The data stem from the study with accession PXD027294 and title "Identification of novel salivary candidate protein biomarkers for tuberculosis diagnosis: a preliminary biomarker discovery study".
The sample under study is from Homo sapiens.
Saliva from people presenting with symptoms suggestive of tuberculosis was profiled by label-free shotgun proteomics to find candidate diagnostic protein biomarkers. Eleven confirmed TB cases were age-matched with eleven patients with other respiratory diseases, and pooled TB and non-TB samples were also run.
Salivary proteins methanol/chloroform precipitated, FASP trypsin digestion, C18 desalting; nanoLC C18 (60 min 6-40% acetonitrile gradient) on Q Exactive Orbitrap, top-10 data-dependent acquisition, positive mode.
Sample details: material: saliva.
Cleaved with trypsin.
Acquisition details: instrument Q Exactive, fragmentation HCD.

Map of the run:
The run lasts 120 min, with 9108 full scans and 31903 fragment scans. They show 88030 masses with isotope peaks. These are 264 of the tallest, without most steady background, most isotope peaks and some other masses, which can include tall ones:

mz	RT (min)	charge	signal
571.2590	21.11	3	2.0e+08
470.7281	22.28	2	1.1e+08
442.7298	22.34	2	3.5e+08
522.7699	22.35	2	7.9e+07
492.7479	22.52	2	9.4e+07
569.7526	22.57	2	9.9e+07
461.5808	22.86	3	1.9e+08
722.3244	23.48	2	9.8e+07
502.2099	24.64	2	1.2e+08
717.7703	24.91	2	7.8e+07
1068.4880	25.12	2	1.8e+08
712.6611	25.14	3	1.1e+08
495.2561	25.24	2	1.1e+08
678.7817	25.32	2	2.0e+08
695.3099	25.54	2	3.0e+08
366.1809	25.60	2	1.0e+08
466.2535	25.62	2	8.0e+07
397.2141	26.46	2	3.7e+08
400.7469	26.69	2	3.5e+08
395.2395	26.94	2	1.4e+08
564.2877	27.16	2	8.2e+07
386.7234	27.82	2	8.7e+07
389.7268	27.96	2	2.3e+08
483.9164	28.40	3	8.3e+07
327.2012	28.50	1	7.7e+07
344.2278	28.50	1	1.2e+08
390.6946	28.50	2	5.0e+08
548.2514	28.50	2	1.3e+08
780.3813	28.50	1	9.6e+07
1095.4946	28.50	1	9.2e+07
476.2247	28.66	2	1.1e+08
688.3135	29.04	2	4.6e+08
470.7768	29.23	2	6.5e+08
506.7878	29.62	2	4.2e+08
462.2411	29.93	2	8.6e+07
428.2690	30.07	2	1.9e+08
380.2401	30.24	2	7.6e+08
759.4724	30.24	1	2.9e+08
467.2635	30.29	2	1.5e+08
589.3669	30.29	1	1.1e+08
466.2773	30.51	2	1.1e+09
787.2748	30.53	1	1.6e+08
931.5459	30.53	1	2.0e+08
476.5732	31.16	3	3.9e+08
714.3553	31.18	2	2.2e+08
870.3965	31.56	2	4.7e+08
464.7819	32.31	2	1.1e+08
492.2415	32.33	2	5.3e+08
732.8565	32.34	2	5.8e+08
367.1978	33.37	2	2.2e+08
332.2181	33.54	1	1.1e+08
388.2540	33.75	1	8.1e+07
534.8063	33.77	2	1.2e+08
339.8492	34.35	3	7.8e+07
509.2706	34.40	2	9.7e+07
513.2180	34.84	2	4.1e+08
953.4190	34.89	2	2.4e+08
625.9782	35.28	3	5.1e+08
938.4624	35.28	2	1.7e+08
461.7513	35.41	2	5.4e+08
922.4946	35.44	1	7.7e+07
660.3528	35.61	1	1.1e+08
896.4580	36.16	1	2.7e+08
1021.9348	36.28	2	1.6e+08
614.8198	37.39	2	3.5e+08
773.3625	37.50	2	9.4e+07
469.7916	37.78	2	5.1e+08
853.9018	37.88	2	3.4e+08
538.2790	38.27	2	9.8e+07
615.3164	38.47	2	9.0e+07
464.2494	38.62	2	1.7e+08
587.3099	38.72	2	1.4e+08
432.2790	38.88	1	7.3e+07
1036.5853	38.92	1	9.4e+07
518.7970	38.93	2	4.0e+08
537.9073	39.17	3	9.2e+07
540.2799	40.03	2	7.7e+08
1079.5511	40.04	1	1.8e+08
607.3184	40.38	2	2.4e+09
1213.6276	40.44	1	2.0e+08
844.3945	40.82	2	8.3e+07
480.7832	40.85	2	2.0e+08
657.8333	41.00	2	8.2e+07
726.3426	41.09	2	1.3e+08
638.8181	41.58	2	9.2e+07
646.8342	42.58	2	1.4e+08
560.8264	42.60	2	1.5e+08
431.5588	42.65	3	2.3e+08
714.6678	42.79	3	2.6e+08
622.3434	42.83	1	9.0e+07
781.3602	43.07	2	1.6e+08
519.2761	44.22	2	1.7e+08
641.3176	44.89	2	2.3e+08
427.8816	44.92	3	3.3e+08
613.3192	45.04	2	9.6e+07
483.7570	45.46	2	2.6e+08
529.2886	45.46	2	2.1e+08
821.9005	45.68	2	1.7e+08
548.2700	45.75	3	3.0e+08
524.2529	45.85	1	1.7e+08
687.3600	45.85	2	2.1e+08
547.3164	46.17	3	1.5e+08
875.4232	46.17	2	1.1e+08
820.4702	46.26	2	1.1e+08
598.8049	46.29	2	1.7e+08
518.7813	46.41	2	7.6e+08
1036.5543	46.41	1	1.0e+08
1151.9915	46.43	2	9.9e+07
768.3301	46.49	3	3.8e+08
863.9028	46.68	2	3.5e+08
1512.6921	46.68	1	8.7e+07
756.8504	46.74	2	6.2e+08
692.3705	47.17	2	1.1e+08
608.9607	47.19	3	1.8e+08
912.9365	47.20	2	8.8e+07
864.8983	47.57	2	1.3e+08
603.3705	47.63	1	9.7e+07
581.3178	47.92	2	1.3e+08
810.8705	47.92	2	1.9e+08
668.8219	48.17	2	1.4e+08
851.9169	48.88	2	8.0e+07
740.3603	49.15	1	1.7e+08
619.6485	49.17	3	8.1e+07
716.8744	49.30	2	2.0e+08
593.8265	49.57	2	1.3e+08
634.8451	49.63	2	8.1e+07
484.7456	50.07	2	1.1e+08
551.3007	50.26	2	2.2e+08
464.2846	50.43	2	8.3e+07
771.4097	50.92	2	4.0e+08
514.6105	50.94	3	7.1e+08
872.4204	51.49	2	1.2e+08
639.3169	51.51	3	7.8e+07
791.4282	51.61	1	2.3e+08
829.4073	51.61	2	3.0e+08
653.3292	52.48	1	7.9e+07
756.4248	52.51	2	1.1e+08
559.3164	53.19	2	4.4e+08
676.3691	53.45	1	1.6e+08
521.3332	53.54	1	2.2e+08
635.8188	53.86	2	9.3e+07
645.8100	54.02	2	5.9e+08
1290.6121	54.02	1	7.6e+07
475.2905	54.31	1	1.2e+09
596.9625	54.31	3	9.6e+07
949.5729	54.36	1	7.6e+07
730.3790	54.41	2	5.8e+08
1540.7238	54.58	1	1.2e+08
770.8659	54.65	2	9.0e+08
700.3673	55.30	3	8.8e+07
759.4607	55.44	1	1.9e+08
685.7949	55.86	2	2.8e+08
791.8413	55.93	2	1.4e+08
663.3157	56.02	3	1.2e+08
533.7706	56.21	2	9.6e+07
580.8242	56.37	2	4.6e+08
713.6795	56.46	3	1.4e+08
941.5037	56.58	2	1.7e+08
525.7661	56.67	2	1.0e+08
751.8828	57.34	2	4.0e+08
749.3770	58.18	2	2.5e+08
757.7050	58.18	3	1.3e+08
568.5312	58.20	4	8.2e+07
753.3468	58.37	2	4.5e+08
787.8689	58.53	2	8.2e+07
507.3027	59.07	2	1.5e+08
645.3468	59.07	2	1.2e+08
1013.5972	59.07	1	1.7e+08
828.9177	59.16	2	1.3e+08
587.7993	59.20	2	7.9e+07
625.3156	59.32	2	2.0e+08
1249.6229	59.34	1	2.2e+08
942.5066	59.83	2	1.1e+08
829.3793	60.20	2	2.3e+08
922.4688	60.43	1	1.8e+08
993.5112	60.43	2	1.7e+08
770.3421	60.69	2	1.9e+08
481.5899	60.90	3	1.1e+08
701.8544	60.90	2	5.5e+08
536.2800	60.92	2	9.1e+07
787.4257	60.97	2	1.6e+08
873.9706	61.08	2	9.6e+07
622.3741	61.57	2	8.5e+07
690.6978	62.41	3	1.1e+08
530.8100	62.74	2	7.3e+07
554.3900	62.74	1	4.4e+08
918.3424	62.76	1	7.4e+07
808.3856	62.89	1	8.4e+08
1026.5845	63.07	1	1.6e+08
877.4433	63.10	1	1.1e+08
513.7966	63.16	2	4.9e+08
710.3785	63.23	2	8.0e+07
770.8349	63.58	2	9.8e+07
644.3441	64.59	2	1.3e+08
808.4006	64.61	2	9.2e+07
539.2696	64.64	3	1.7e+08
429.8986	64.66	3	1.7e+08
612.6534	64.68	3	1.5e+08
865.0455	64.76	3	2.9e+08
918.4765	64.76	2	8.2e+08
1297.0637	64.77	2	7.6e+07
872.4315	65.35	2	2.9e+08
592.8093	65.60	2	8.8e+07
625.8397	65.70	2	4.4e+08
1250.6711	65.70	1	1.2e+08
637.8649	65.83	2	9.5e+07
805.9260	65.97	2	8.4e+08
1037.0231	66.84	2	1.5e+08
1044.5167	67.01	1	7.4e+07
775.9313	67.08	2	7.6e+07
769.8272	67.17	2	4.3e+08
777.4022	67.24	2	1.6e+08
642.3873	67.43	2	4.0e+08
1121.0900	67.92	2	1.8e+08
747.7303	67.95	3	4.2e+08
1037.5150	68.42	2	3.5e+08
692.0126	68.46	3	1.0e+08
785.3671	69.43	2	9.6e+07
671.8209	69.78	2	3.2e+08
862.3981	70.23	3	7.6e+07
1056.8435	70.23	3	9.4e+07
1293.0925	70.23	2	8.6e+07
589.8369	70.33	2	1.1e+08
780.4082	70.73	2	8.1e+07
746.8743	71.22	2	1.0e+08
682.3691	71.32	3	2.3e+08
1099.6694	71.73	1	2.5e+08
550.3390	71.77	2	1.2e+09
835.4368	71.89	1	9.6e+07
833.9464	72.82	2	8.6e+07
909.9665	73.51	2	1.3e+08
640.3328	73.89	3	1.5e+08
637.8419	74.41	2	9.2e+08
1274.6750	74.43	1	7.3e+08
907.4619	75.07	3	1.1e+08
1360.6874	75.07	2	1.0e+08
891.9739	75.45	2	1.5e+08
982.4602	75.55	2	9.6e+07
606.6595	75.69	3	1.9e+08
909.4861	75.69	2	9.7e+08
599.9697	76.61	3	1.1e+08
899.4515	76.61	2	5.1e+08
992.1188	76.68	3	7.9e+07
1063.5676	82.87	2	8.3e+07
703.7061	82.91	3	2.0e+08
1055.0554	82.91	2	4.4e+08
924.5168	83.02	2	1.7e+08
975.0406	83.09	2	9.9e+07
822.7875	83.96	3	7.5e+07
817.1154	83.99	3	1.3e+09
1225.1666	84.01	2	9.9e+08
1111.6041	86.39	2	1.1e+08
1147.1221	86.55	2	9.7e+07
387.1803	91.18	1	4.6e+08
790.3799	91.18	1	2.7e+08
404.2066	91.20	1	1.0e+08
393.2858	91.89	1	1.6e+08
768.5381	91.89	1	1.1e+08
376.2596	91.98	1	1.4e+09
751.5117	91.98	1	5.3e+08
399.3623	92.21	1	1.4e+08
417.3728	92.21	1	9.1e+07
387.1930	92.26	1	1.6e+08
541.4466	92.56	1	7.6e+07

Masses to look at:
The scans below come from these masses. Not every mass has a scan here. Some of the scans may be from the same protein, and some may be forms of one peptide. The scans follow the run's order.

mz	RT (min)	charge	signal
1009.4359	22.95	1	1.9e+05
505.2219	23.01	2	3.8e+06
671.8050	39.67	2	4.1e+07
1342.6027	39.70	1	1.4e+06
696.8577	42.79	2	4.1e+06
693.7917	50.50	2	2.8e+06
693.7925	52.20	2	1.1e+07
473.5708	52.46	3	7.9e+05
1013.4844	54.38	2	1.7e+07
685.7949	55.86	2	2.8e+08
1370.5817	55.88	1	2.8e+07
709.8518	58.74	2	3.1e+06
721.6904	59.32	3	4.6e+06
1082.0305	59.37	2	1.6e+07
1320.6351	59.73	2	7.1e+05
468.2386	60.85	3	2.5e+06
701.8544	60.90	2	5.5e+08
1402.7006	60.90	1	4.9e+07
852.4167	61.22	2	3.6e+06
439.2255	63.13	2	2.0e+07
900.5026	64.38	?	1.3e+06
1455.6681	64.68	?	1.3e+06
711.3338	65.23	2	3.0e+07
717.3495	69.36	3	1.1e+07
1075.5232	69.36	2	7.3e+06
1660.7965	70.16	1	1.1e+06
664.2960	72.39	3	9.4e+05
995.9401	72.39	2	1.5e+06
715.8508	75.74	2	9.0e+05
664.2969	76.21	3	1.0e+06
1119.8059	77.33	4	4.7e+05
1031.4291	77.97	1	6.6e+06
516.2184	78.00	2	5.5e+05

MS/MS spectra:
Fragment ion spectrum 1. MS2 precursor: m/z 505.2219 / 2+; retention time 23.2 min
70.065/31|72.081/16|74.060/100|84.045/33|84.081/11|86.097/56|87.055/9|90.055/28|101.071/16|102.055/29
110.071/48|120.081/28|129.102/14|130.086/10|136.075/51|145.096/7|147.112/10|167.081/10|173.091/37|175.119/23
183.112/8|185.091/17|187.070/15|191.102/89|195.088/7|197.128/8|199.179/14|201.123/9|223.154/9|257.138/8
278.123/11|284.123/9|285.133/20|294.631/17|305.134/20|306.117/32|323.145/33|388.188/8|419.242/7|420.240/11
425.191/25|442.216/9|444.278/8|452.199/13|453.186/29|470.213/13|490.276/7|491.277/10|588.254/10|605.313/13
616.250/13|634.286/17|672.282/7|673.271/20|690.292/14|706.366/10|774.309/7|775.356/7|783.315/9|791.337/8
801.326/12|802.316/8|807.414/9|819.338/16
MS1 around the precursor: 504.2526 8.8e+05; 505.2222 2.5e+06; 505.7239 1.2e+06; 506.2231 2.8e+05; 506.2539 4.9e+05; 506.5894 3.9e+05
Likeliest peptide: QGHFYGETA [0.99]
From: Polymeric immunoglobulin receptor (PIGR, P01833)
Interpreted peaks: 74.060 [immonium T], 84.045 [immonium E-H2O], 90.055 [y1], 101.071 [a1], 102.055 [immonium E], 110.071 [immonium H], 120.081 [immonium F], 136.075 [immonium Y], 173.091 [y2-H2O], 187.070 [int(GE)], 191.102 [y2], 195.088 [int(GH)], 257.138 [int(HF-CO)], 285.133 [int(HF)], 305.134 [b3-H2O], 306.117 [b3-NH3], 323.145 [b3], 442.216 [a4], 452.199 [b4-H2O], 453.186 [b4-NH3], 470.213 [b4], 616.250 [b5-NH3], 672.282 [b6-H2O], 673.271 [b6-NH3], 690.292 [b6], 801.326 [b7-H2O], 802.316 [b7-NH3], 819.338 [b7]

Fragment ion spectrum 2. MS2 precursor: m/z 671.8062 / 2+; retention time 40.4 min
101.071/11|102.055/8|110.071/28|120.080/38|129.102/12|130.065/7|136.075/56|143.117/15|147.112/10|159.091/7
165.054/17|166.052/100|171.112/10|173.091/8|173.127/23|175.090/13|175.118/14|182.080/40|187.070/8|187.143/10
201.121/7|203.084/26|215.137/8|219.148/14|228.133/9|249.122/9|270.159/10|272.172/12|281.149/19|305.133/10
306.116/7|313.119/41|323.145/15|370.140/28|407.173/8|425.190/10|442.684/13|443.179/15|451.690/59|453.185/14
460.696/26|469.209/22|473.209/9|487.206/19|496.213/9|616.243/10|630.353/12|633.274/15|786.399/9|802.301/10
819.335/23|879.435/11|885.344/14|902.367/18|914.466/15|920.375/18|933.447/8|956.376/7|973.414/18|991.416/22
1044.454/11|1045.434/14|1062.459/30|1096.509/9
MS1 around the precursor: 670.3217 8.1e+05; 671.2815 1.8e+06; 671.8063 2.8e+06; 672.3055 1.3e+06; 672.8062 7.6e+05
Likeliest peptide: QGHFYGETAAVY [0.99]
From: Polymeric immunoglobulin receptor (PIGR, P01833)
Interpreted peaks: 101.071 [a1], 102.055 [immonium E], 110.071 [immonium H], 120.080 [immonium F], 136.075 [immonium Y], 143.117 [int(AV-CO)], 171.112 [int(AV)], 173.091 [int(TA)], 182.080 [y1], 187.070 [int(GE)], 281.149 [y2], 305.133 [b3-H2O], 306.116 [b3-NH3], 323.145 [b3], 451.690 [b8-H2O++], 453.185 [b4-NH3], 460.696 [b8++], 487.206 [b9-H2O++], 496.213 [b9++], 616.243 [b5-NH3], 633.274 [b5], 802.301 [b7-NH3], 819.335 [b7], 902.367 [b8-H2O], 920.375 [b8], 973.414 [b9-H2O], 991.416 [b9], 1044.454 [b10-H2O], 1045.434 [b10-NH3], 1062.459 [b10]

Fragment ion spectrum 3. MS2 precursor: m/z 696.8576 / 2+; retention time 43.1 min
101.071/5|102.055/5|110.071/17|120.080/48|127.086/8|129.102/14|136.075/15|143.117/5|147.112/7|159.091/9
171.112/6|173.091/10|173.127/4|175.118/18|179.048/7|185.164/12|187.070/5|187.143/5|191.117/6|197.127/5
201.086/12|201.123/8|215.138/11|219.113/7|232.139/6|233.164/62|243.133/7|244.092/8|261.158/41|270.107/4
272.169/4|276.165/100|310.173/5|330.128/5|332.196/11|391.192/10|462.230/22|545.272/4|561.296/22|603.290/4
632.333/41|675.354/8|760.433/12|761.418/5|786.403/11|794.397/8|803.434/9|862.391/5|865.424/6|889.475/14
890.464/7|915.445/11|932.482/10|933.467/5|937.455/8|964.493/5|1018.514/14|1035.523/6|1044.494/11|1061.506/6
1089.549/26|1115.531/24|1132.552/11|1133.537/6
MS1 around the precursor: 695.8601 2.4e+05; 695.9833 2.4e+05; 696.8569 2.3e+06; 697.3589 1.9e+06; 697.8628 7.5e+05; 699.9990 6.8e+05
Likeliest peptide: LFAEEK[+43.0058]AVADTR [0.90]
From: Polymeric immunoglobulin receptor (PIGR, P01833)
Interpreted peaks: 102.055 [immonium E], 120.080 [immonium F], 143.117 [int(AV-CO)], 171.112 [int(AV)], 173.091 [int(AE-CO)], 175.118 [y1], 187.070 [int(AD)], 191.117 [int(FA-CO)], 201.086 [int(AE)], 219.113 [int(FA)], 233.164 [a2], 261.158 [b2], 276.165 [y2], 330.128 [int(AEE)], 332.196 [b3], 391.192 [y3], 462.230 [y4], 561.296 [y5], 632.333 [y6], 786.403 [y7-NH3], 803.434 [y7], 915.445 [y8-NH3], 932.482 [y8], 1044.494 [y9-NH3], 1115.531 [y10-NH3], 1132.552 [y10]

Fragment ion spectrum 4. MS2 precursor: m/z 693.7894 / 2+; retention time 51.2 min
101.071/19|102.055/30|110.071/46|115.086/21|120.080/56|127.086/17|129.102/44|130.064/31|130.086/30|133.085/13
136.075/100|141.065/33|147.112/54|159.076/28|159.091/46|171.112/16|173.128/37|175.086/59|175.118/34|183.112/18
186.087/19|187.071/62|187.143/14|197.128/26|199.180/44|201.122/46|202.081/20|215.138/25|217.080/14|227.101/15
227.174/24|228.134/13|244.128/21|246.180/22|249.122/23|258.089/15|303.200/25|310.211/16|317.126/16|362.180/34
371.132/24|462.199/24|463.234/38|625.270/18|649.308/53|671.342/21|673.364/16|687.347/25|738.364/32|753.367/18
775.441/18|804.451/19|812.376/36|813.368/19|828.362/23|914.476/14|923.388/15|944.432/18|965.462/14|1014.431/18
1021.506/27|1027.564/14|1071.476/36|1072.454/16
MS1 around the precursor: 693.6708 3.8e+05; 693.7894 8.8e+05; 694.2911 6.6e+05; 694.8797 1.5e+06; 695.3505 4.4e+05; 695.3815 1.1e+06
Likeliest peptide: ADEGW[+15.9949]YWC[+57.0215]GVK [0.75]
From: Polymeric immunoglobulin receptor (PIGR, P01833), if the peptide is right
Interpreted peaks: 102.055 [immonium E], 129.102 [y1-H2O], 130.086 [y1-NH3], 136.075 [immonium Y], 147.112 [y1], 159.076 [a2], 159.091 [immonium W], 187.071 [b2], 246.180 [y2], 303.200 [y3], 317.126 [int(C[+57.0215]GV)], 463.234 [y4], 649.308 [y5], 812.376 [y6], 1014.431 [y7], 1071.476 [y8]

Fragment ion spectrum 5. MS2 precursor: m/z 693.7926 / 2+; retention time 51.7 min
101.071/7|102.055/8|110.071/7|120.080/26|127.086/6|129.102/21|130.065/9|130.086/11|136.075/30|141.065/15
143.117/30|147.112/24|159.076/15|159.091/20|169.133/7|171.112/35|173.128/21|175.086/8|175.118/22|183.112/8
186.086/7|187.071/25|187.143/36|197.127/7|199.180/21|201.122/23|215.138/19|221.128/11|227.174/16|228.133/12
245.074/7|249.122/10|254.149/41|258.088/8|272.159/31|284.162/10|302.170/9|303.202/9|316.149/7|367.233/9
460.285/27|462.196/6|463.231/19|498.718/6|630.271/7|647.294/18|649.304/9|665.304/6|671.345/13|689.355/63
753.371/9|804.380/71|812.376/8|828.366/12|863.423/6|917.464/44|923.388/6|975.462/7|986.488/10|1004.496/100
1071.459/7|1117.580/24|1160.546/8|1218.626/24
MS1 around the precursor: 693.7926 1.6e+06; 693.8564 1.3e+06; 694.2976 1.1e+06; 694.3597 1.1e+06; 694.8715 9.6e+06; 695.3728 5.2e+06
Likeliest peptide: ADEGWYW[+15.9949]C[+57.0215]GVK [0.70]
From: Polymeric immunoglobulin receptor (PIGR, P01833), if the peptide is right
Interpreted peaks: 102.055 [immonium E], 129.102 [y1-H2O], 130.086 [y1-NH3], 136.075 [immonium Y], 147.112 [y1], 159.076 [a2], 159.091 [immonium W], 187.071 [b2], 303.202 [y3], 463.231 [y4], 665.304 [y5], 828.366 [y6], 1071.459 [y8]

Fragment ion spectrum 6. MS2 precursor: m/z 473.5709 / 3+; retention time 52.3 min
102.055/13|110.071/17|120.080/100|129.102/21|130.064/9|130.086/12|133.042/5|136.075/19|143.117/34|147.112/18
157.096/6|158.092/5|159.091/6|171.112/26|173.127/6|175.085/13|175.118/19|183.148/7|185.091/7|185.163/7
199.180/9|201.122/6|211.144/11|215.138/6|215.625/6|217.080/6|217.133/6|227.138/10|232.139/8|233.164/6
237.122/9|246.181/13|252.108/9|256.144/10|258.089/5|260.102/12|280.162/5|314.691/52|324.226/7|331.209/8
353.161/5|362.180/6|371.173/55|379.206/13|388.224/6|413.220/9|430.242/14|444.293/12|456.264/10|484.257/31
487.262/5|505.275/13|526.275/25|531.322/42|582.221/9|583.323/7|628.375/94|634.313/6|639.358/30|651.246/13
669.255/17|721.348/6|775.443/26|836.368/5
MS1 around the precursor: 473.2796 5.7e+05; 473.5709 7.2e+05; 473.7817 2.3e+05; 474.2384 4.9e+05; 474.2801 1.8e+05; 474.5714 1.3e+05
Likeliest peptide: C[+57.0215]PLLVDSEGW[+15.9949]VK [0.75]
From: Polymeric immunoglobulin receptor (PIGR, P01833), if the peptide is right
Interpreted peaks: 102.055 [immonium E], 129.102 [y1-H2O], 130.086 [y1-NH3], 133.042 [a1], 147.112 [y1], 159.091 [immonium W], 246.181 [y2], 258.089 [b2], 353.161 [b3-H2O], 371.173 [b3], 430.242 [y3-H2O], 456.264 [a4], 484.257 [b4], 487.262 [y4-H2O], 505.275 [y4], 583.323 [b5], 634.313 [y5], 721.348 [y6], 836.368 [y7]

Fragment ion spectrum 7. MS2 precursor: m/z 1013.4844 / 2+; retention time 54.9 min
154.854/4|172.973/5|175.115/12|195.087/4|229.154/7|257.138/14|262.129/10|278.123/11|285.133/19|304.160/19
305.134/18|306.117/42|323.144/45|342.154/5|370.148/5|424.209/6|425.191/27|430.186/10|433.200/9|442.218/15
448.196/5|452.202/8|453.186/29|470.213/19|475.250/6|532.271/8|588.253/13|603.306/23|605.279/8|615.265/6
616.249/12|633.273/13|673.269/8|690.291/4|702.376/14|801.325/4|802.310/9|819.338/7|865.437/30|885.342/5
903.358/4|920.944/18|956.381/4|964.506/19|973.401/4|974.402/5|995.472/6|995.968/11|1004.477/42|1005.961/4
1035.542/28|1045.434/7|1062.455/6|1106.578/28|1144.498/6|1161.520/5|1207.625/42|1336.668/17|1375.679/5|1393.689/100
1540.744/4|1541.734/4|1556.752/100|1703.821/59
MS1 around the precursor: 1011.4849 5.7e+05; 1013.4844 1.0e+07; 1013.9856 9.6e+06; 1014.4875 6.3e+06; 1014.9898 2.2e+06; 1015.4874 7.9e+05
Against scan 2, this peptide measures about 683.36 Da heavier. Recurring here: scan 2's b3, b5, b7 and b10. Moved by the same mass: scan 2's y1 to 865.437 (y7 here), y2 to 964.506 (y8 here).
Likeliest peptide: QGHFYGETAAVYVAVEER [0.99]
From: Polymeric immunoglobulin receptor (PIGR, P01833)
Interpreted peaks: 175.115 [y1], 195.087 [int(GH)], 257.138 [int(HF-CO)], 285.133 [int(HF)], 304.160 [y2], 305.134 [b3-H2O], 306.117 [b3-NH3], 323.144 [b3], 342.154 [int(GHF)], 433.200 [y3], 442.218 [a4], 448.196 [int(HFY)], 452.202 [b4-H2O], 453.186 [b4-NH3], 470.213 [b4], 532.271 [y4], 603.306 [y5], 605.279 [a5], 615.265 [b5-H2O], 616.249 [b5-NH3], 633.273 [b5], 673.269 [b6-NH3], 690.291 [b6], 702.376 [y6], 801.325 [b7-H2O], 802.310 [b7-NH3], 819.338 [b7], 865.437 [y7], 903.358 [b8-NH3], 920.944 [y16++], 964.506 [y8], 974.402 [b9-NH3], 1004.477 [precursor-H2O++], 1035.542 [y9], 1045.434 [b10-NH3], 1062.455 [b10], 1106.578 [y10], 1144.498 [b11-NH3], 1161.520 [b11], 1207.625 [y11], 1336.668 [y12], 1375.679 [y13-H2O], 1393.689 [y13], 1556.752 [y14], 1703.821 [y15]

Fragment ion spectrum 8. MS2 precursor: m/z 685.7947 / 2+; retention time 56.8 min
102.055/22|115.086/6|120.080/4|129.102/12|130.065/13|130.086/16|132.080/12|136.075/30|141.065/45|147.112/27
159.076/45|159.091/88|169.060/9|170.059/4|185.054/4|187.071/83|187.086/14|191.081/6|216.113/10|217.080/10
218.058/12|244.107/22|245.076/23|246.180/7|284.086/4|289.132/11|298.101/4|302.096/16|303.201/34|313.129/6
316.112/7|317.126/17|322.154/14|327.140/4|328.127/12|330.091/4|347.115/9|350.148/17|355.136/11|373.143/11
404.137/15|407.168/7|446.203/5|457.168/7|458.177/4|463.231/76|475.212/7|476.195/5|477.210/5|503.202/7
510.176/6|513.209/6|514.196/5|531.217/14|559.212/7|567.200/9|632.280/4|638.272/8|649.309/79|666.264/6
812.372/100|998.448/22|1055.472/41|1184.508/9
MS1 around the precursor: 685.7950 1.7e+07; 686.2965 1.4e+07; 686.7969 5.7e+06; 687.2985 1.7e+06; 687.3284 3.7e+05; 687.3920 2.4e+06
Likeliest peptide: ADEGWYWC[+57.0215]GVK [0.99]
From: Polymeric immunoglobulin receptor (PIGR, P01833)
Interpreted peaks: 102.055 [immonium E], 129.102 [y1-H2O], 130.086 [y1-NH3], 136.075 [immonium Y], 147.112 [y1], 159.076 [a2], 159.091 [immonium W], 169.060 [b2-H2O], 187.071 [b2], 216.113 [int(GW-CO)], 217.080 [int(DE-CO)], 218.058 [int(C[+57.0215]G)], 244.107 [int(GW)], 245.076 [int(DE)], 246.180 [y2], 284.086 [int(DEG-H2O)], 298.101 [b3-H2O], 302.096 [int(DEG)], 303.201 [y3], 316.112 [b3], 317.126 [int(C[+57.0215]GV)], 322.154 [int(WY-CO)], 347.115 [int(WC[+57.0215])], 350.148 [int(WY)], 404.137 [int(WC[+57.0215]G)], 407.168 [int(GWY)], 446.203 [y4-NH3], 463.231 [y4], 503.202 [int(WC[+57.0215]GV)], 510.176 [int(YWC[+57.0215])], 531.217 [a5], 559.212 [b5], 567.200 [int(YWC[+57.0215]G)], 632.280 [y5-NH3], 649.309 [y5], 812.372 [y6], 998.448 [y7], 1055.472 [y8], 1184.508 [y9]

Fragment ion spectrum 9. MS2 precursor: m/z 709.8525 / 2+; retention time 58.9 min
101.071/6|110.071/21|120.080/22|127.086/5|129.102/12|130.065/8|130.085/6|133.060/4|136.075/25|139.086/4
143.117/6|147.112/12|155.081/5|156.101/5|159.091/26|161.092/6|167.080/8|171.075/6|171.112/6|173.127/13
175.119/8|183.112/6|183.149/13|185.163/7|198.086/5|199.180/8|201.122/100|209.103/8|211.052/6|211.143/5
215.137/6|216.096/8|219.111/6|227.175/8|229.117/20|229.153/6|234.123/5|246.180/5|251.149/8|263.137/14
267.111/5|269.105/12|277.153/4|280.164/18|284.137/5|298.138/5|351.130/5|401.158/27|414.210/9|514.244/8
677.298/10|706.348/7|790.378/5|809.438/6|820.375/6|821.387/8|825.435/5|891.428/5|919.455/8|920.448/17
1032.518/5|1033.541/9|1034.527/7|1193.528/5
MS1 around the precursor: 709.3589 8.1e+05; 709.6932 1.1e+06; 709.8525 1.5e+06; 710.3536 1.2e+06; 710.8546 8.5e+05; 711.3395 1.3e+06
Likeliest peptide: C[+57.0215]P[+15.9949]LLVDSEGWVK [0.40]
From: Polymeric immunoglobulin receptor (PIGR, P01833), if the peptide is right
Interpreted peaks: 129.102 [y1-H2O], 130.085 [y1-NH3], 147.112 [y1], 159.091 [immonium W], 229.153 [y2-NH3], 246.180 [y2], 820.375 [y7], 919.455 [y8], 1032.518 [y9]

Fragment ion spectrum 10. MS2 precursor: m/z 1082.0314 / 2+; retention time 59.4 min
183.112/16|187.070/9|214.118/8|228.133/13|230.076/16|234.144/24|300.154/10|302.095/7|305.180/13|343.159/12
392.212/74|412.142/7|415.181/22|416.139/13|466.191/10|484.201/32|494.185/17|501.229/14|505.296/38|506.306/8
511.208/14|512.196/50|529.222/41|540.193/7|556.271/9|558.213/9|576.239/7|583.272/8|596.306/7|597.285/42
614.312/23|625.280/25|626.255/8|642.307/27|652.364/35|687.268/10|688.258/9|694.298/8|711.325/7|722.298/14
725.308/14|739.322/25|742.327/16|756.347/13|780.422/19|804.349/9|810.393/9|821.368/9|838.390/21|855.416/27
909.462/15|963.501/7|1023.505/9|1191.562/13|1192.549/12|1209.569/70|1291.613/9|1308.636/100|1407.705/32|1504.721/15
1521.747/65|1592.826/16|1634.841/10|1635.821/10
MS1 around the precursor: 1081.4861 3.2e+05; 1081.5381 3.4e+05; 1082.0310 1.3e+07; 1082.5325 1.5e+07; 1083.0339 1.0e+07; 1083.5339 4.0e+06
Likeliest peptide: LGEDNINVVEGNEQFISASK [0.99]
From: Serine protease 1 (PRSS1, P00760, Bos taurus), a common contaminant
Interpreted peaks: 187.070 [int(GE)], 214.118 [int(NV)], 228.133 [int(NI)], 230.076 [int(DN)], 234.144 [y2], 300.154 [b3], 302.095 [int(GED)], 305.180 [y3], 343.159 [int(DNI)], 392.212 [y4], 415.181 [b4], 416.139 [int(GEDN)], 501.229 [a5], 505.296 [y5], 511.208 [b5-H2O], 512.196 [b5-NH3], 529.222 [b5], 614.312 [a6], 625.280 [b6-NH3], 642.307 [b6], 652.364 [y6], 739.322 [b7-NH3], 756.347 [b7], 780.422 [y7], 838.390 [b8-NH3], 855.416 [b8], 909.462 [y8], 1023.505 [y9], 1191.562 [y11-H2O], 1192.549 [y11-NH3], 1209.569 [y11], 1291.613 [y12-NH3], 1308.636 [y12], 1407.705 [y13], 1504.721 [y14-NH3], 1521.747 [y14], 1634.841 [y15]

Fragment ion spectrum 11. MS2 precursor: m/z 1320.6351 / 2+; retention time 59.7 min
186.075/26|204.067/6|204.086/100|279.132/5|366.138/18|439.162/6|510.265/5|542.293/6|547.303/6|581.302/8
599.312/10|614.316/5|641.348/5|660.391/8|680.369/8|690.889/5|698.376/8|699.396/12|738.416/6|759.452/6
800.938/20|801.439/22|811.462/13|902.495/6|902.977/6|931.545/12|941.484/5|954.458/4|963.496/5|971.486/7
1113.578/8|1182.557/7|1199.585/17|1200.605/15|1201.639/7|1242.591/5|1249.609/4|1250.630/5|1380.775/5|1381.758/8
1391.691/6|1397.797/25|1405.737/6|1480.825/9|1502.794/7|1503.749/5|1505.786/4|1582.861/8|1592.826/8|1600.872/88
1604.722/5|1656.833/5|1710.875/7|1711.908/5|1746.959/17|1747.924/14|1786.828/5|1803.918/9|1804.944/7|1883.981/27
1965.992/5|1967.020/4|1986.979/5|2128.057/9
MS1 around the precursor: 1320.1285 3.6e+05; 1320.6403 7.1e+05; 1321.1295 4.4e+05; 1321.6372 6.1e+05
Likeliest peptide: VPGN[+1241.4545]VTAVLGETLK via the M+1 peak [0.90]
From: Polymeric immunoglobulin receptor (PIGR, P01833)
Interpreted peaks: 186.075 [HexNAc-H2O], 204.086 [HexNAc], 366.138 [HexHexNAc], 547.303 [y5], 641.348 [y13-NH3++], 660.391 [y6], 699.396 [Y0++], 738.416 [b8], 759.452 [y7], 800.938 [Y1++], 801.439 [Y1++ M+1], 902.495 [Y2++], 931.545 [y9], 1397.797 [Y0], 1600.872 [Y1], 1746.959 [Y1+Fuc], 1965.992 [Y3], 2128.057 [Y4]

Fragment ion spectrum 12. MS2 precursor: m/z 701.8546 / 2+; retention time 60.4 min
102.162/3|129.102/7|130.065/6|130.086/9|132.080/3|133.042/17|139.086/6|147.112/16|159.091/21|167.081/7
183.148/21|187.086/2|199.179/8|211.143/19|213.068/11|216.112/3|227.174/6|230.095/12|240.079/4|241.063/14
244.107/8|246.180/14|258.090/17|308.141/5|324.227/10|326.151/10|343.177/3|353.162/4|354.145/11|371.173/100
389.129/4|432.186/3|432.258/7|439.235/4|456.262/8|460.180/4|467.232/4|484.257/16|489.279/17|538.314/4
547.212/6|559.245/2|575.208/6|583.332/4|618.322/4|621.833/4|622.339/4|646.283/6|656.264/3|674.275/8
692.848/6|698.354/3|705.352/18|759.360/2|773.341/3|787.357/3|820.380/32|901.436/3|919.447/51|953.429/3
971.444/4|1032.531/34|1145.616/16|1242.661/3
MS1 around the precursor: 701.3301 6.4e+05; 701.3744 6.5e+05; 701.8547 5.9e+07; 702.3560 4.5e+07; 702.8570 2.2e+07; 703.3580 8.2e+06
Likeliest peptide: C[+57.0215]PLLVDSEGWVK [0.99]
From: Polymeric immunoglobulin receptor (PIGR, P01833)
Interpreted peaks: 129.102 [y1-H2O], 130.086 [y1-NH3], 133.042 [a1], 147.112 [y1], 159.091 [immonium W], 183.148 [int(PL-CO)], 199.179 [int(LL-CO)], 211.143 [int(PL)], 216.112 [int(GW-CO)], 227.174 [int(LL)], 230.095 [a2], 240.079 [b2-H2O], 244.107 [int(GW)], 246.180 [y2], 258.090 [b2], 324.227 [int(PLL)], 343.177 [a3], 353.162 [b3-H2O], 371.173 [b3], 389.129 [int(DSEG)], 432.258 [y3], 456.262 [a4], 460.180 [int(SEGW)], 484.257 [b4], 489.279 [y4], 618.322 [y5], 621.833 [y11++], 622.339 [y11++ M+1], 692.848 [precursor-H2O++], 698.354 [b6], 705.352 [y6], 820.380 [y7], 901.436 [y8-H2O], 919.447 [y8], 953.429 [b9-H2O], 971.444 [b9], 1032.531 [y9], 1145.616 [y10], 1242.661 [y11]

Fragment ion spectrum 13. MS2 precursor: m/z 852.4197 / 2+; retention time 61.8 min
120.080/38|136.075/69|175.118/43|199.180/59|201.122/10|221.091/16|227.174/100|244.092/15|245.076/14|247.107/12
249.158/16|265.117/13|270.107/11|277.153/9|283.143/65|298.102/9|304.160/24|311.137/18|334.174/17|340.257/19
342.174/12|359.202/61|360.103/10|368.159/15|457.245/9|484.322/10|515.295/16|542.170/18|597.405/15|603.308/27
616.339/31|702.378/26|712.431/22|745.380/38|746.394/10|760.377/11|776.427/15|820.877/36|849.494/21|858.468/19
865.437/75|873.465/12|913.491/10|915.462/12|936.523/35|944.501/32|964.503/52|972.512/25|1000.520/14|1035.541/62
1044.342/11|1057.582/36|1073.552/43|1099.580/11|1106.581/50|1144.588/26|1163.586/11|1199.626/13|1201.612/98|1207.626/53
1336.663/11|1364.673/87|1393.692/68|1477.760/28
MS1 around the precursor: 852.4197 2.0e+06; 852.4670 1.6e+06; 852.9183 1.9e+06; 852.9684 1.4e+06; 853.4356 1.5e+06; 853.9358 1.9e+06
Relative to scan 7, the neutral mass is about 322.13 Da lighter. Shared peaks include that scan's y6, y7, y8, y9, y10, y11, y12 and y13. Moved by the same mass: that scan's b5 to 311.137 (b2 here), b6 to 368.159 (b3 here).
Likeliest peptide: FYGETAAVYVAVEER [0.99]
From: Polymeric immunoglobulin receptor (PIGR, P01833)
Interpreted peaks: 120.080 [immonium F], 136.075 [immonium Y], 175.118 [y1], 283.143 [a2], 304.160 [y2], 311.137 [b2], 334.174 [int(AVY)], 368.159 [b3], 603.308 [y5], 702.378 [y6], 865.437 [y7], 964.503 [y8], 1035.541 [y9], 1106.581 [y10], 1207.626 [y11], 1336.663 [y12], 1393.692 [y13]

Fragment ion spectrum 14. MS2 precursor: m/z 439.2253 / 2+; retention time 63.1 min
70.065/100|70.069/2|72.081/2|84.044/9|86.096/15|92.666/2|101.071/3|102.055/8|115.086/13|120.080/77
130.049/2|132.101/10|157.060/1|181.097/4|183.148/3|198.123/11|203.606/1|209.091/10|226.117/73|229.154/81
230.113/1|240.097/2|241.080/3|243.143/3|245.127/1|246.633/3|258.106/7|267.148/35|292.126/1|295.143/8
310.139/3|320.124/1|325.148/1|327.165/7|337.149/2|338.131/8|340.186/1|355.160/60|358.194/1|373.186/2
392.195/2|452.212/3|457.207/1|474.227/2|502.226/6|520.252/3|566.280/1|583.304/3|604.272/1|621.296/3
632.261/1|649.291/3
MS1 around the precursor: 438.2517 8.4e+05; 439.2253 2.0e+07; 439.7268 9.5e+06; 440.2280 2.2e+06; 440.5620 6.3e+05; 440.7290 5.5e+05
Likeliest peptide: not identified

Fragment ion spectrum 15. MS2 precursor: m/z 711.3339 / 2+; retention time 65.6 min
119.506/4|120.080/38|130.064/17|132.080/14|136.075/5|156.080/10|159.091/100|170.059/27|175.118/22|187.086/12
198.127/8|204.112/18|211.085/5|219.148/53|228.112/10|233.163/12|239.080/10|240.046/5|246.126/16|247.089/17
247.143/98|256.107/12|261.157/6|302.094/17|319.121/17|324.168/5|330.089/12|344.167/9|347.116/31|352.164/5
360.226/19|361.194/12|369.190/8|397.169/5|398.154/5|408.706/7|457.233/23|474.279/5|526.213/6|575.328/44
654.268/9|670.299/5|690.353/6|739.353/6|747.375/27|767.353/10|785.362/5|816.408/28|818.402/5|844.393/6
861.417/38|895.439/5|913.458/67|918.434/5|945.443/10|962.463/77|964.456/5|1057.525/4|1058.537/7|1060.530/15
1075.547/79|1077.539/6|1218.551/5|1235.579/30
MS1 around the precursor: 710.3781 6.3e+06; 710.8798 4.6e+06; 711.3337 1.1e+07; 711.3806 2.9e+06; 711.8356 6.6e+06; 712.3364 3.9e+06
Likeliest peptide: WC[+57.0215]LTNGDTLWR [0.99]
From: Polymeric immunoglobulin receptor (PIGR, P01833)
Interpreted peaks: 159.091 [immonium W], 175.118 [y1], 319.121 [a2], 344.167 [y2-NH3], 347.116 [b2], 361.194 [y2], 474.279 [y3], 575.328 [y4], 690.353 [y5], 747.375 [y6], 844.393 [y7-NH3], 861.417 [y7], 945.443 [y8-NH3], 962.463 [y8], 1075.547 [y9], 1218.551 [y10-NH3], 1235.579 [y10]

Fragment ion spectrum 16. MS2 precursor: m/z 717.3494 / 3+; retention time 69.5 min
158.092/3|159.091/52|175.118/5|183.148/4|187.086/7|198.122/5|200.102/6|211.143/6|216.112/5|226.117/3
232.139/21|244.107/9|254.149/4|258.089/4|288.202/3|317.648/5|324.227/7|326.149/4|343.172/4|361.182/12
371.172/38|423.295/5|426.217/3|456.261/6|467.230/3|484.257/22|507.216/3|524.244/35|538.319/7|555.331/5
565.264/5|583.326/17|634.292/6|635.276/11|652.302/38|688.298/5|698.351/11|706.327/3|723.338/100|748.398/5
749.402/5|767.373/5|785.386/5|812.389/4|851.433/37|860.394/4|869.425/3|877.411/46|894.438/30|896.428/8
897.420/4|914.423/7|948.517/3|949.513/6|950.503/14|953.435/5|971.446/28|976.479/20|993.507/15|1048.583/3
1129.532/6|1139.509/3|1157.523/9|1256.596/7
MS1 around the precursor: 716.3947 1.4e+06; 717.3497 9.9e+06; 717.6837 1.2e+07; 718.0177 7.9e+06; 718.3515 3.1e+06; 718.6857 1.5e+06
Against scan 12, the neutral mass is about 747.33 Da heavier. Recurring here: that scan's b2, b3, b4, b6 and b9. Moved by the same mass: that scan's y1 to 894.438 (y7 here), y2 to 993.507 (y8 here).
Likeliest peptide: C[+57.0215]PLLVDSEGWVK[+43.0058]AQYEGR [0.90]
From: Polymeric immunoglobulin receptor (PIGR, P01833)
Interpreted peaks: 158.092 [y1-NH3], 159.091 [immonium W], 175.118 [y1], 183.148 [int(PL-CO)], 200.102 [int(AQ)], 211.143 [int(PL)], 216.112 [int(GW-CO)], 232.139 [y2], 244.107 [int(GW)], 258.089 [b2], 317.648 [y5-H2O++], 324.227 [int(PLL)], 343.172 [y3-H2O], 361.182 [y3], 371.172 [b3], 423.295 [int(PLLV)], 456.261 [a4], 484.257 [b4], 507.216 [y4-NH3], 524.244 [y4], 538.319 [int(PLLVD)], 555.331 [a5], 583.326 [b5], 634.292 [y5-H2O], 635.276 [y5-NH3], 652.302 [y5], 698.351 [b6], 723.338 [y6], 767.373 [b7-H2O], 785.386 [b7], 877.411 [y7-NH3], 894.438 [y7], 914.423 [b8], 953.435 [b9-H2O], 971.446 [b9], 976.479 [y8-NH3], 993.507 [y8], 1129.532 [a10], 1139.509 [b10-H2O], 1157.523 [b10], 1256.596 [b11]

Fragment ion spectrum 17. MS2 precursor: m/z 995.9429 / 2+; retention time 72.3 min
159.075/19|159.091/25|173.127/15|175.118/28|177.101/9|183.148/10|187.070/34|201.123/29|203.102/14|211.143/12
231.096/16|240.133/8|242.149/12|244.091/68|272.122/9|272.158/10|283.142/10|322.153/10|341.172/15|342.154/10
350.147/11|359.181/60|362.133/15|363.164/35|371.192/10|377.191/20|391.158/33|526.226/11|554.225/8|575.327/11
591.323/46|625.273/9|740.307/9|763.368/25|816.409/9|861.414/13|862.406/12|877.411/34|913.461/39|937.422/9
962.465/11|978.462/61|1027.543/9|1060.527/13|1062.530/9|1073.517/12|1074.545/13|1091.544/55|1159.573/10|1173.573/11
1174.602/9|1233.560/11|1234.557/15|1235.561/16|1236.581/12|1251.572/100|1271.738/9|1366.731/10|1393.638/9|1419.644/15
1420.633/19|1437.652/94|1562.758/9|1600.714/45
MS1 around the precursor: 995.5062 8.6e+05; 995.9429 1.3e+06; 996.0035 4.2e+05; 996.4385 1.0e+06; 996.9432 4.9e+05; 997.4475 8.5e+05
Likeliest peptide: DAGFYWC[+57.0215]LTNGDTLW[+15.9949]R [0.90]
From: Polymeric immunoglobulin receptor (PIGR, P01833)
Interpreted peaks: 159.075 [a2], 159.091 [immonium W], 175.118 [y1], 187.070 [b2], 244.091 [b3], 322.153 [int(YW-CO)], 350.147 [int(YW)], 359.181 [y2-H2O], 363.164 [a4], 377.191 [y2], 391.158 [b4], 526.226 [a5], 554.225 [b5], 591.323 [y4], 740.307 [b6], 763.368 [y6], 877.411 [y7], 978.462 [y8], 1091.544 [y9], 1233.560 [y10-H2O], 1234.557 [y10-NH3], 1235.561 [y10-NH3 M+1], 1251.572 [y10], 1419.644 [y11-H2O], 1420.633 [y11-NH3], 1437.652 [y11], 1600.714 [y12]

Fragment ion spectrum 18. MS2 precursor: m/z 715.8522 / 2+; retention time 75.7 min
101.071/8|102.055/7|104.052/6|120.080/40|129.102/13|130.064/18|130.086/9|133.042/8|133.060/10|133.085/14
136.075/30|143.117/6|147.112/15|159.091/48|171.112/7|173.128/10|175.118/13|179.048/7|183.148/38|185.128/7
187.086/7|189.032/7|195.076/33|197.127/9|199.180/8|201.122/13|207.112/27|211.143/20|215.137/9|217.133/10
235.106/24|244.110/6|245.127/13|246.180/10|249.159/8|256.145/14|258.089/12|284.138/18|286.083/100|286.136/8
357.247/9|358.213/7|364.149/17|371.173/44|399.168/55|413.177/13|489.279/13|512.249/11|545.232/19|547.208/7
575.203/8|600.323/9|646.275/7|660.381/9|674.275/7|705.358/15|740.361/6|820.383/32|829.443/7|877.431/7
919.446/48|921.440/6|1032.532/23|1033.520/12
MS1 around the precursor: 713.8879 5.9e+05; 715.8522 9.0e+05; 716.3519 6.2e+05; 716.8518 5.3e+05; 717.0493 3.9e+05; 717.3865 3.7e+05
Relative to scan 12, the neutral mass is about 28.00 Da heavier. Recurring here: scan 12's y1, y2, y4, y6, y7, y8 and y9. Moved by the same mass: that scan's b2 to 286.083, b3 to 399.168, b4 to 512.249.
Likeliest peptide: [+27.9949]-C[+57.0215]PLLVDSEGWVK [0.90]
From: Polymeric immunoglobulin receptor (PIGR, P01833)
Interpreted peaks: 102.055 [immonium E], 129.102 [y1-H2O], 130.086 [y1-NH3], 133.042 [immonium C(cam)], 147.112 [y1], 159.091 [immonium W], 183.148 [int(PL-CO)], 189.032 [b1], 211.143 [int(PL)], 246.180 [y2], 258.089 [a2], 286.083 [b2], 371.173 [a3], 399.168 [b3], 489.279 [y4], 512.249 [b4], 705.358 [y6], 820.383 [y7], 919.446 [y8], 1032.532 [y9]

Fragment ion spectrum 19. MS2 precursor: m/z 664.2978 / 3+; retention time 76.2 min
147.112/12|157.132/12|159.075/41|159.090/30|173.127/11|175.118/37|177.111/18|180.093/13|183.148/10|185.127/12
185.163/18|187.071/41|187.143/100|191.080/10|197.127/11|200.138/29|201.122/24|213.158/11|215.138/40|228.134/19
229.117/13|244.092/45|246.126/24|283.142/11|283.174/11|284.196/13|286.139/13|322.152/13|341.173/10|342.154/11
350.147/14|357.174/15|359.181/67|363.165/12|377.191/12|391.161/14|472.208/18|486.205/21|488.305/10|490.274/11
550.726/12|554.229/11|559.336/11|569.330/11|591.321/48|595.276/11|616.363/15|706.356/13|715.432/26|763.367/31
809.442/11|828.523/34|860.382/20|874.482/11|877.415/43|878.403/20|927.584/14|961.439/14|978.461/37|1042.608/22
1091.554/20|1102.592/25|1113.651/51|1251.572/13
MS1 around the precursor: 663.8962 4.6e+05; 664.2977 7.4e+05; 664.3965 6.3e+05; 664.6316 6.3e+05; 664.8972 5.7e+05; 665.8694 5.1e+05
Same neutral mass as scan 17, at another charge, but 4 min later. Shared peaks include scan 17's y1, y2, y4, y6, y7, y8, y9 and y10.
Likeliest peptide: DAGFYWC[+57.0215]LTNGDTLW[+15.9949]R [0.90]
From: Polymeric immunoglobulin receptor (PIGR, P01833)
Interpreted peaks: 159.075 [a2], 159.090 [immonium W], 175.118 [y1], 187.071 [b2], 244.092 [b3], 359.181 [y2-H2O], 363.165 [a4], 377.191 [y2], 391.161 [b4], 490.274 [y3], 554.229 [b5], 591.321 [y4], 706.356 [y5], 763.367 [y6], 860.382 [y7-NH3], 877.415 [y7], 961.439 [y8-NH3], 978.461 [y8], 1091.554 [y9], 1251.572 [y10]

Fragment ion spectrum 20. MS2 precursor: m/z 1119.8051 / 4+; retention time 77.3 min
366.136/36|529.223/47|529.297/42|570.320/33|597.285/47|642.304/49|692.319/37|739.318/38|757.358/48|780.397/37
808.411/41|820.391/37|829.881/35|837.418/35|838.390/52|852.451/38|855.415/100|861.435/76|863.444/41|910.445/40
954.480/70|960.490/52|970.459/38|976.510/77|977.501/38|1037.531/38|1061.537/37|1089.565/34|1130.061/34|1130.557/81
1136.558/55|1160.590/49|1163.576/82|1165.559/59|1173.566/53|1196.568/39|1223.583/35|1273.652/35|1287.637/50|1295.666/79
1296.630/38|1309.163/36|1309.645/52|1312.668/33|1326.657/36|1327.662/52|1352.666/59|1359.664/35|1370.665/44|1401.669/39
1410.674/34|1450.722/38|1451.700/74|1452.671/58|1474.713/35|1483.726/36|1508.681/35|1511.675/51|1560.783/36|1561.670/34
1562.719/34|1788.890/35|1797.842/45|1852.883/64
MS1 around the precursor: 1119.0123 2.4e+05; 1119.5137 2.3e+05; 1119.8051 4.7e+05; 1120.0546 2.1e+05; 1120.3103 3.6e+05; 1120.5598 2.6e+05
Likeliest peptide: LGEDNINVVEGNEQFISASK[+43.0058]SIVHPSYNSNTLNNDIM[+15.9949]LIK [0.25]
From: Serine protease 1 (PRSS1, P00760, Bos taurus), a common contaminant, if the peptide is right
Interpreted peaks: 529.223 [b5], 642.304 [b6], 739.318 [b7-NH3], 837.418 [b8-H2O], 838.390 [b8-NH3], 855.415 [b8], 954.480 [b9], 976.510 [y8], 1136.558 [y20-NH3++], 1287.637 [y11-NH3], 1309.645 [y23++], 1312.668 [b24++], 1352.666 [b25-NH3++], 1474.713 [y26-NH3++], 1511.675 [b14], 1788.890 [y16-CH4SO], 1852.883 [y16]

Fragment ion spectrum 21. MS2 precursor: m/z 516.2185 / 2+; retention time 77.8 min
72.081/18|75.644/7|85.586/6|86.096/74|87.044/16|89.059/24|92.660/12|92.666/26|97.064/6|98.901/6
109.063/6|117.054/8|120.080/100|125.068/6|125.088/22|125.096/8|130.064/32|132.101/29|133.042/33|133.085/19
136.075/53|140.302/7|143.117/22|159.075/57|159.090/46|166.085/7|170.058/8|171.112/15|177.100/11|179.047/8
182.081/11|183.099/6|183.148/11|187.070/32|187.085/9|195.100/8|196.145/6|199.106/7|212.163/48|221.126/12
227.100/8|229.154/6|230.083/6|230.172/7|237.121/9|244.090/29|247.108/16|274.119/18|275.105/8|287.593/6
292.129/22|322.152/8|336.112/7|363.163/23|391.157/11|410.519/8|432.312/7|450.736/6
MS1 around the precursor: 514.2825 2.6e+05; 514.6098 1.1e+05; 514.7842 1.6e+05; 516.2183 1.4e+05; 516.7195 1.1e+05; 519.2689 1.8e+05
Compared with scan 17, this peptide measures about 959.45 Da lighter. Recurring here: that scan's b2, b3 and b4. Moved by the same mass: scan 17's y9 to 132.101 (y1 here), y10 to 292.129 (y2 here).
Likeliest peptide: DAGFYWC[+57.0215]L [0.60]
From: Polymeric immunoglobulin receptor (PIGR, P01833), if the peptide is right
Interpreted peaks: 86.096 [immonium L/I], 120.080 [immonium F], 132.101 [y1], 133.042 [immonium C(cam)], 136.075 [immonium Y], 159.075 [a2], 159.090 [immonium W], 187.070 [b2], 244.090 [b3], 274.119 [y2-H2O], 292.129 [y2], 363.163 [a4], 391.157 [b4]

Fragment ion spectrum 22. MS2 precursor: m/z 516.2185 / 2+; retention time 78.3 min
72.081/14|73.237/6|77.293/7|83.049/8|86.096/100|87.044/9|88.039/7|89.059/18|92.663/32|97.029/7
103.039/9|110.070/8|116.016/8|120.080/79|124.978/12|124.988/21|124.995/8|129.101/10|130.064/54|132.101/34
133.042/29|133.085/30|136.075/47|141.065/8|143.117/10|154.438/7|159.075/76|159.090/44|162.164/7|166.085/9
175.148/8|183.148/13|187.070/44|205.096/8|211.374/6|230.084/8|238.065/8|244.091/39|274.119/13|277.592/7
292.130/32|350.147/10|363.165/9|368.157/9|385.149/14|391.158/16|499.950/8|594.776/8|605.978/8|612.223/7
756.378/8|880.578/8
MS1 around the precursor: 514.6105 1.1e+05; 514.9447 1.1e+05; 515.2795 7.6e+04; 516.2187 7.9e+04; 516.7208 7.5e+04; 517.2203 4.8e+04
Against scan 17, this peptide measures about 959.45 Da lighter. The peaks in common include that scan's b2, b3 and b4. Moved by the same mass: scan 17's y10 to 292.130 (y2 here).
Likeliest peptide: DAGFYWC[+57.0215]L [0.95]
From: Polymeric immunoglobulin receptor (PIGR, P01833)
Interpreted peaks: 86.096 [immonium L/I], 88.039 [a1], 120.080 [immonium F], 132.101 [y1], 133.042 [immonium C(cam)], 136.075 [immonium Y], 159.075 [a2], 159.090 [immonium W], 187.070 [b2], 205.096 [int(GF)], 244.091 [b3], 274.119 [y2-H2O], 292.130 [y2], 350.147 [int(YW)], 363.165 [a4], 368.157 [int(GFY)], 391.158 [b4]

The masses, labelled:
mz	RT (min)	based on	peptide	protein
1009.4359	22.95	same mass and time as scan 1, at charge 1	QGHFYGETA	PIGR
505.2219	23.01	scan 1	QGHFYGETA	PIGR
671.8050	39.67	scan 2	QGHFYGETAAVY	PIGR
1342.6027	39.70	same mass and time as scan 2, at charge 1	QGHFYGETAAVY	PIGR
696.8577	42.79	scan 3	LFAEEK[+43.0058]AVADTR	PIGR
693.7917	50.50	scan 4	ADEGW[+15.9949]YWC[+57.0215]GVK (uncertain)	PIGR, if the peptide is right
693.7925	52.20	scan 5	ADEGWYW[+15.9949]C[+57.0215]GVK (uncertain)	PIGR, if the peptide is right
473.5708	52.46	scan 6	C[+57.0215]PLLVDSEGW[+15.9949]VK (uncertain)	PIGR, if the peptide is right
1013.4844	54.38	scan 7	QGHFYGETAAVYVAVEER	PIGR
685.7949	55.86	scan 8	ADEGWYWC[+57.0215]GVK	PIGR
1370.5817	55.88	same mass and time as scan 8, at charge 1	ADEGWYWC[+57.0215]GVK	PIGR
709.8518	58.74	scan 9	C[+57.0215]P[+15.9949]LLVDSEGWVK (only a guess)	PIGR, if the peptide is right
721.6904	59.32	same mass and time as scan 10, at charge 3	LGEDNINVVEGNEQFISASK	PRSS1 of Bos taurus, a contaminant
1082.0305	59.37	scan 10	LGEDNINVVEGNEQFISASK	PRSS1 of Bos taurus, a contaminant
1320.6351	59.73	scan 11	VPGN[+1241.4545]VTAVLGETLK via the M+1 peak	PIGR
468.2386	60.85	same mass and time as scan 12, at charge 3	C[+57.0215]PLLVDSEGWVK	PIGR
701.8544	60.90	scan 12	C[+57.0215]PLLVDSEGWVK	PIGR
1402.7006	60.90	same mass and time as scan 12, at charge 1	C[+57.0215]PLLVDSEGWVK	PIGR
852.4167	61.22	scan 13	FYGETAAVYVAVEER	PIGR
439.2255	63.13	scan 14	unknown	-
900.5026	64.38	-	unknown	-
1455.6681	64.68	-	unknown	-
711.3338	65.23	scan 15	WC[+57.0215]LTNGDTLWR	PIGR
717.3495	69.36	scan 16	C[+57.0215]PLLVDSEGWVK[+43.0058]AQYEGR	PIGR
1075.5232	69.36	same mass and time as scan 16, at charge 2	C[+57.0215]PLLVDSEGWVK[+43.0058]AQYEGR	PIGR
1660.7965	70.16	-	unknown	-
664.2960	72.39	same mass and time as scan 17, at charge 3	DAGFYWC[+57.0215]LTNGDTLW[+15.9949]R	PIGR
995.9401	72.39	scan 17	DAGFYWC[+57.0215]LTNGDTLW[+15.9949]R	PIGR
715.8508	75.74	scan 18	[+27.9949]-C[+57.0215]PLLVDSEGWVK	PIGR
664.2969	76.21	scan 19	DAGFYWC[+57.0215]LTNGDTLW[+15.9949]R	PIGR
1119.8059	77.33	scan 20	LGEDNINVVEGNEQFISASK[+43.0058]SIVHPSYNSNTLNNDIM[+15.9949]LIK (only a guess)	PRSS1 of Bos taurus, a contaminant, if the peptide is right
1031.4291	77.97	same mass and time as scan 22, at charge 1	DAGFYWC[+57.0215]L	PIGR
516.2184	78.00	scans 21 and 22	DAGFYWC[+57.0215]L	PIGR

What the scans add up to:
- Scans 1, 2, 3, 7, 8, 11, 12, 13, 15, 16, 17, 18, 19 and 22: 12 peptides of Polymeric immunoglobulin receptor (PIGR, P01833). These scans cover residues 395-412, 435-450, 466-479, 537-565 and 604-615 of its 764 residues. Scans 4, 5, 6, 9 and 21 may belong here too.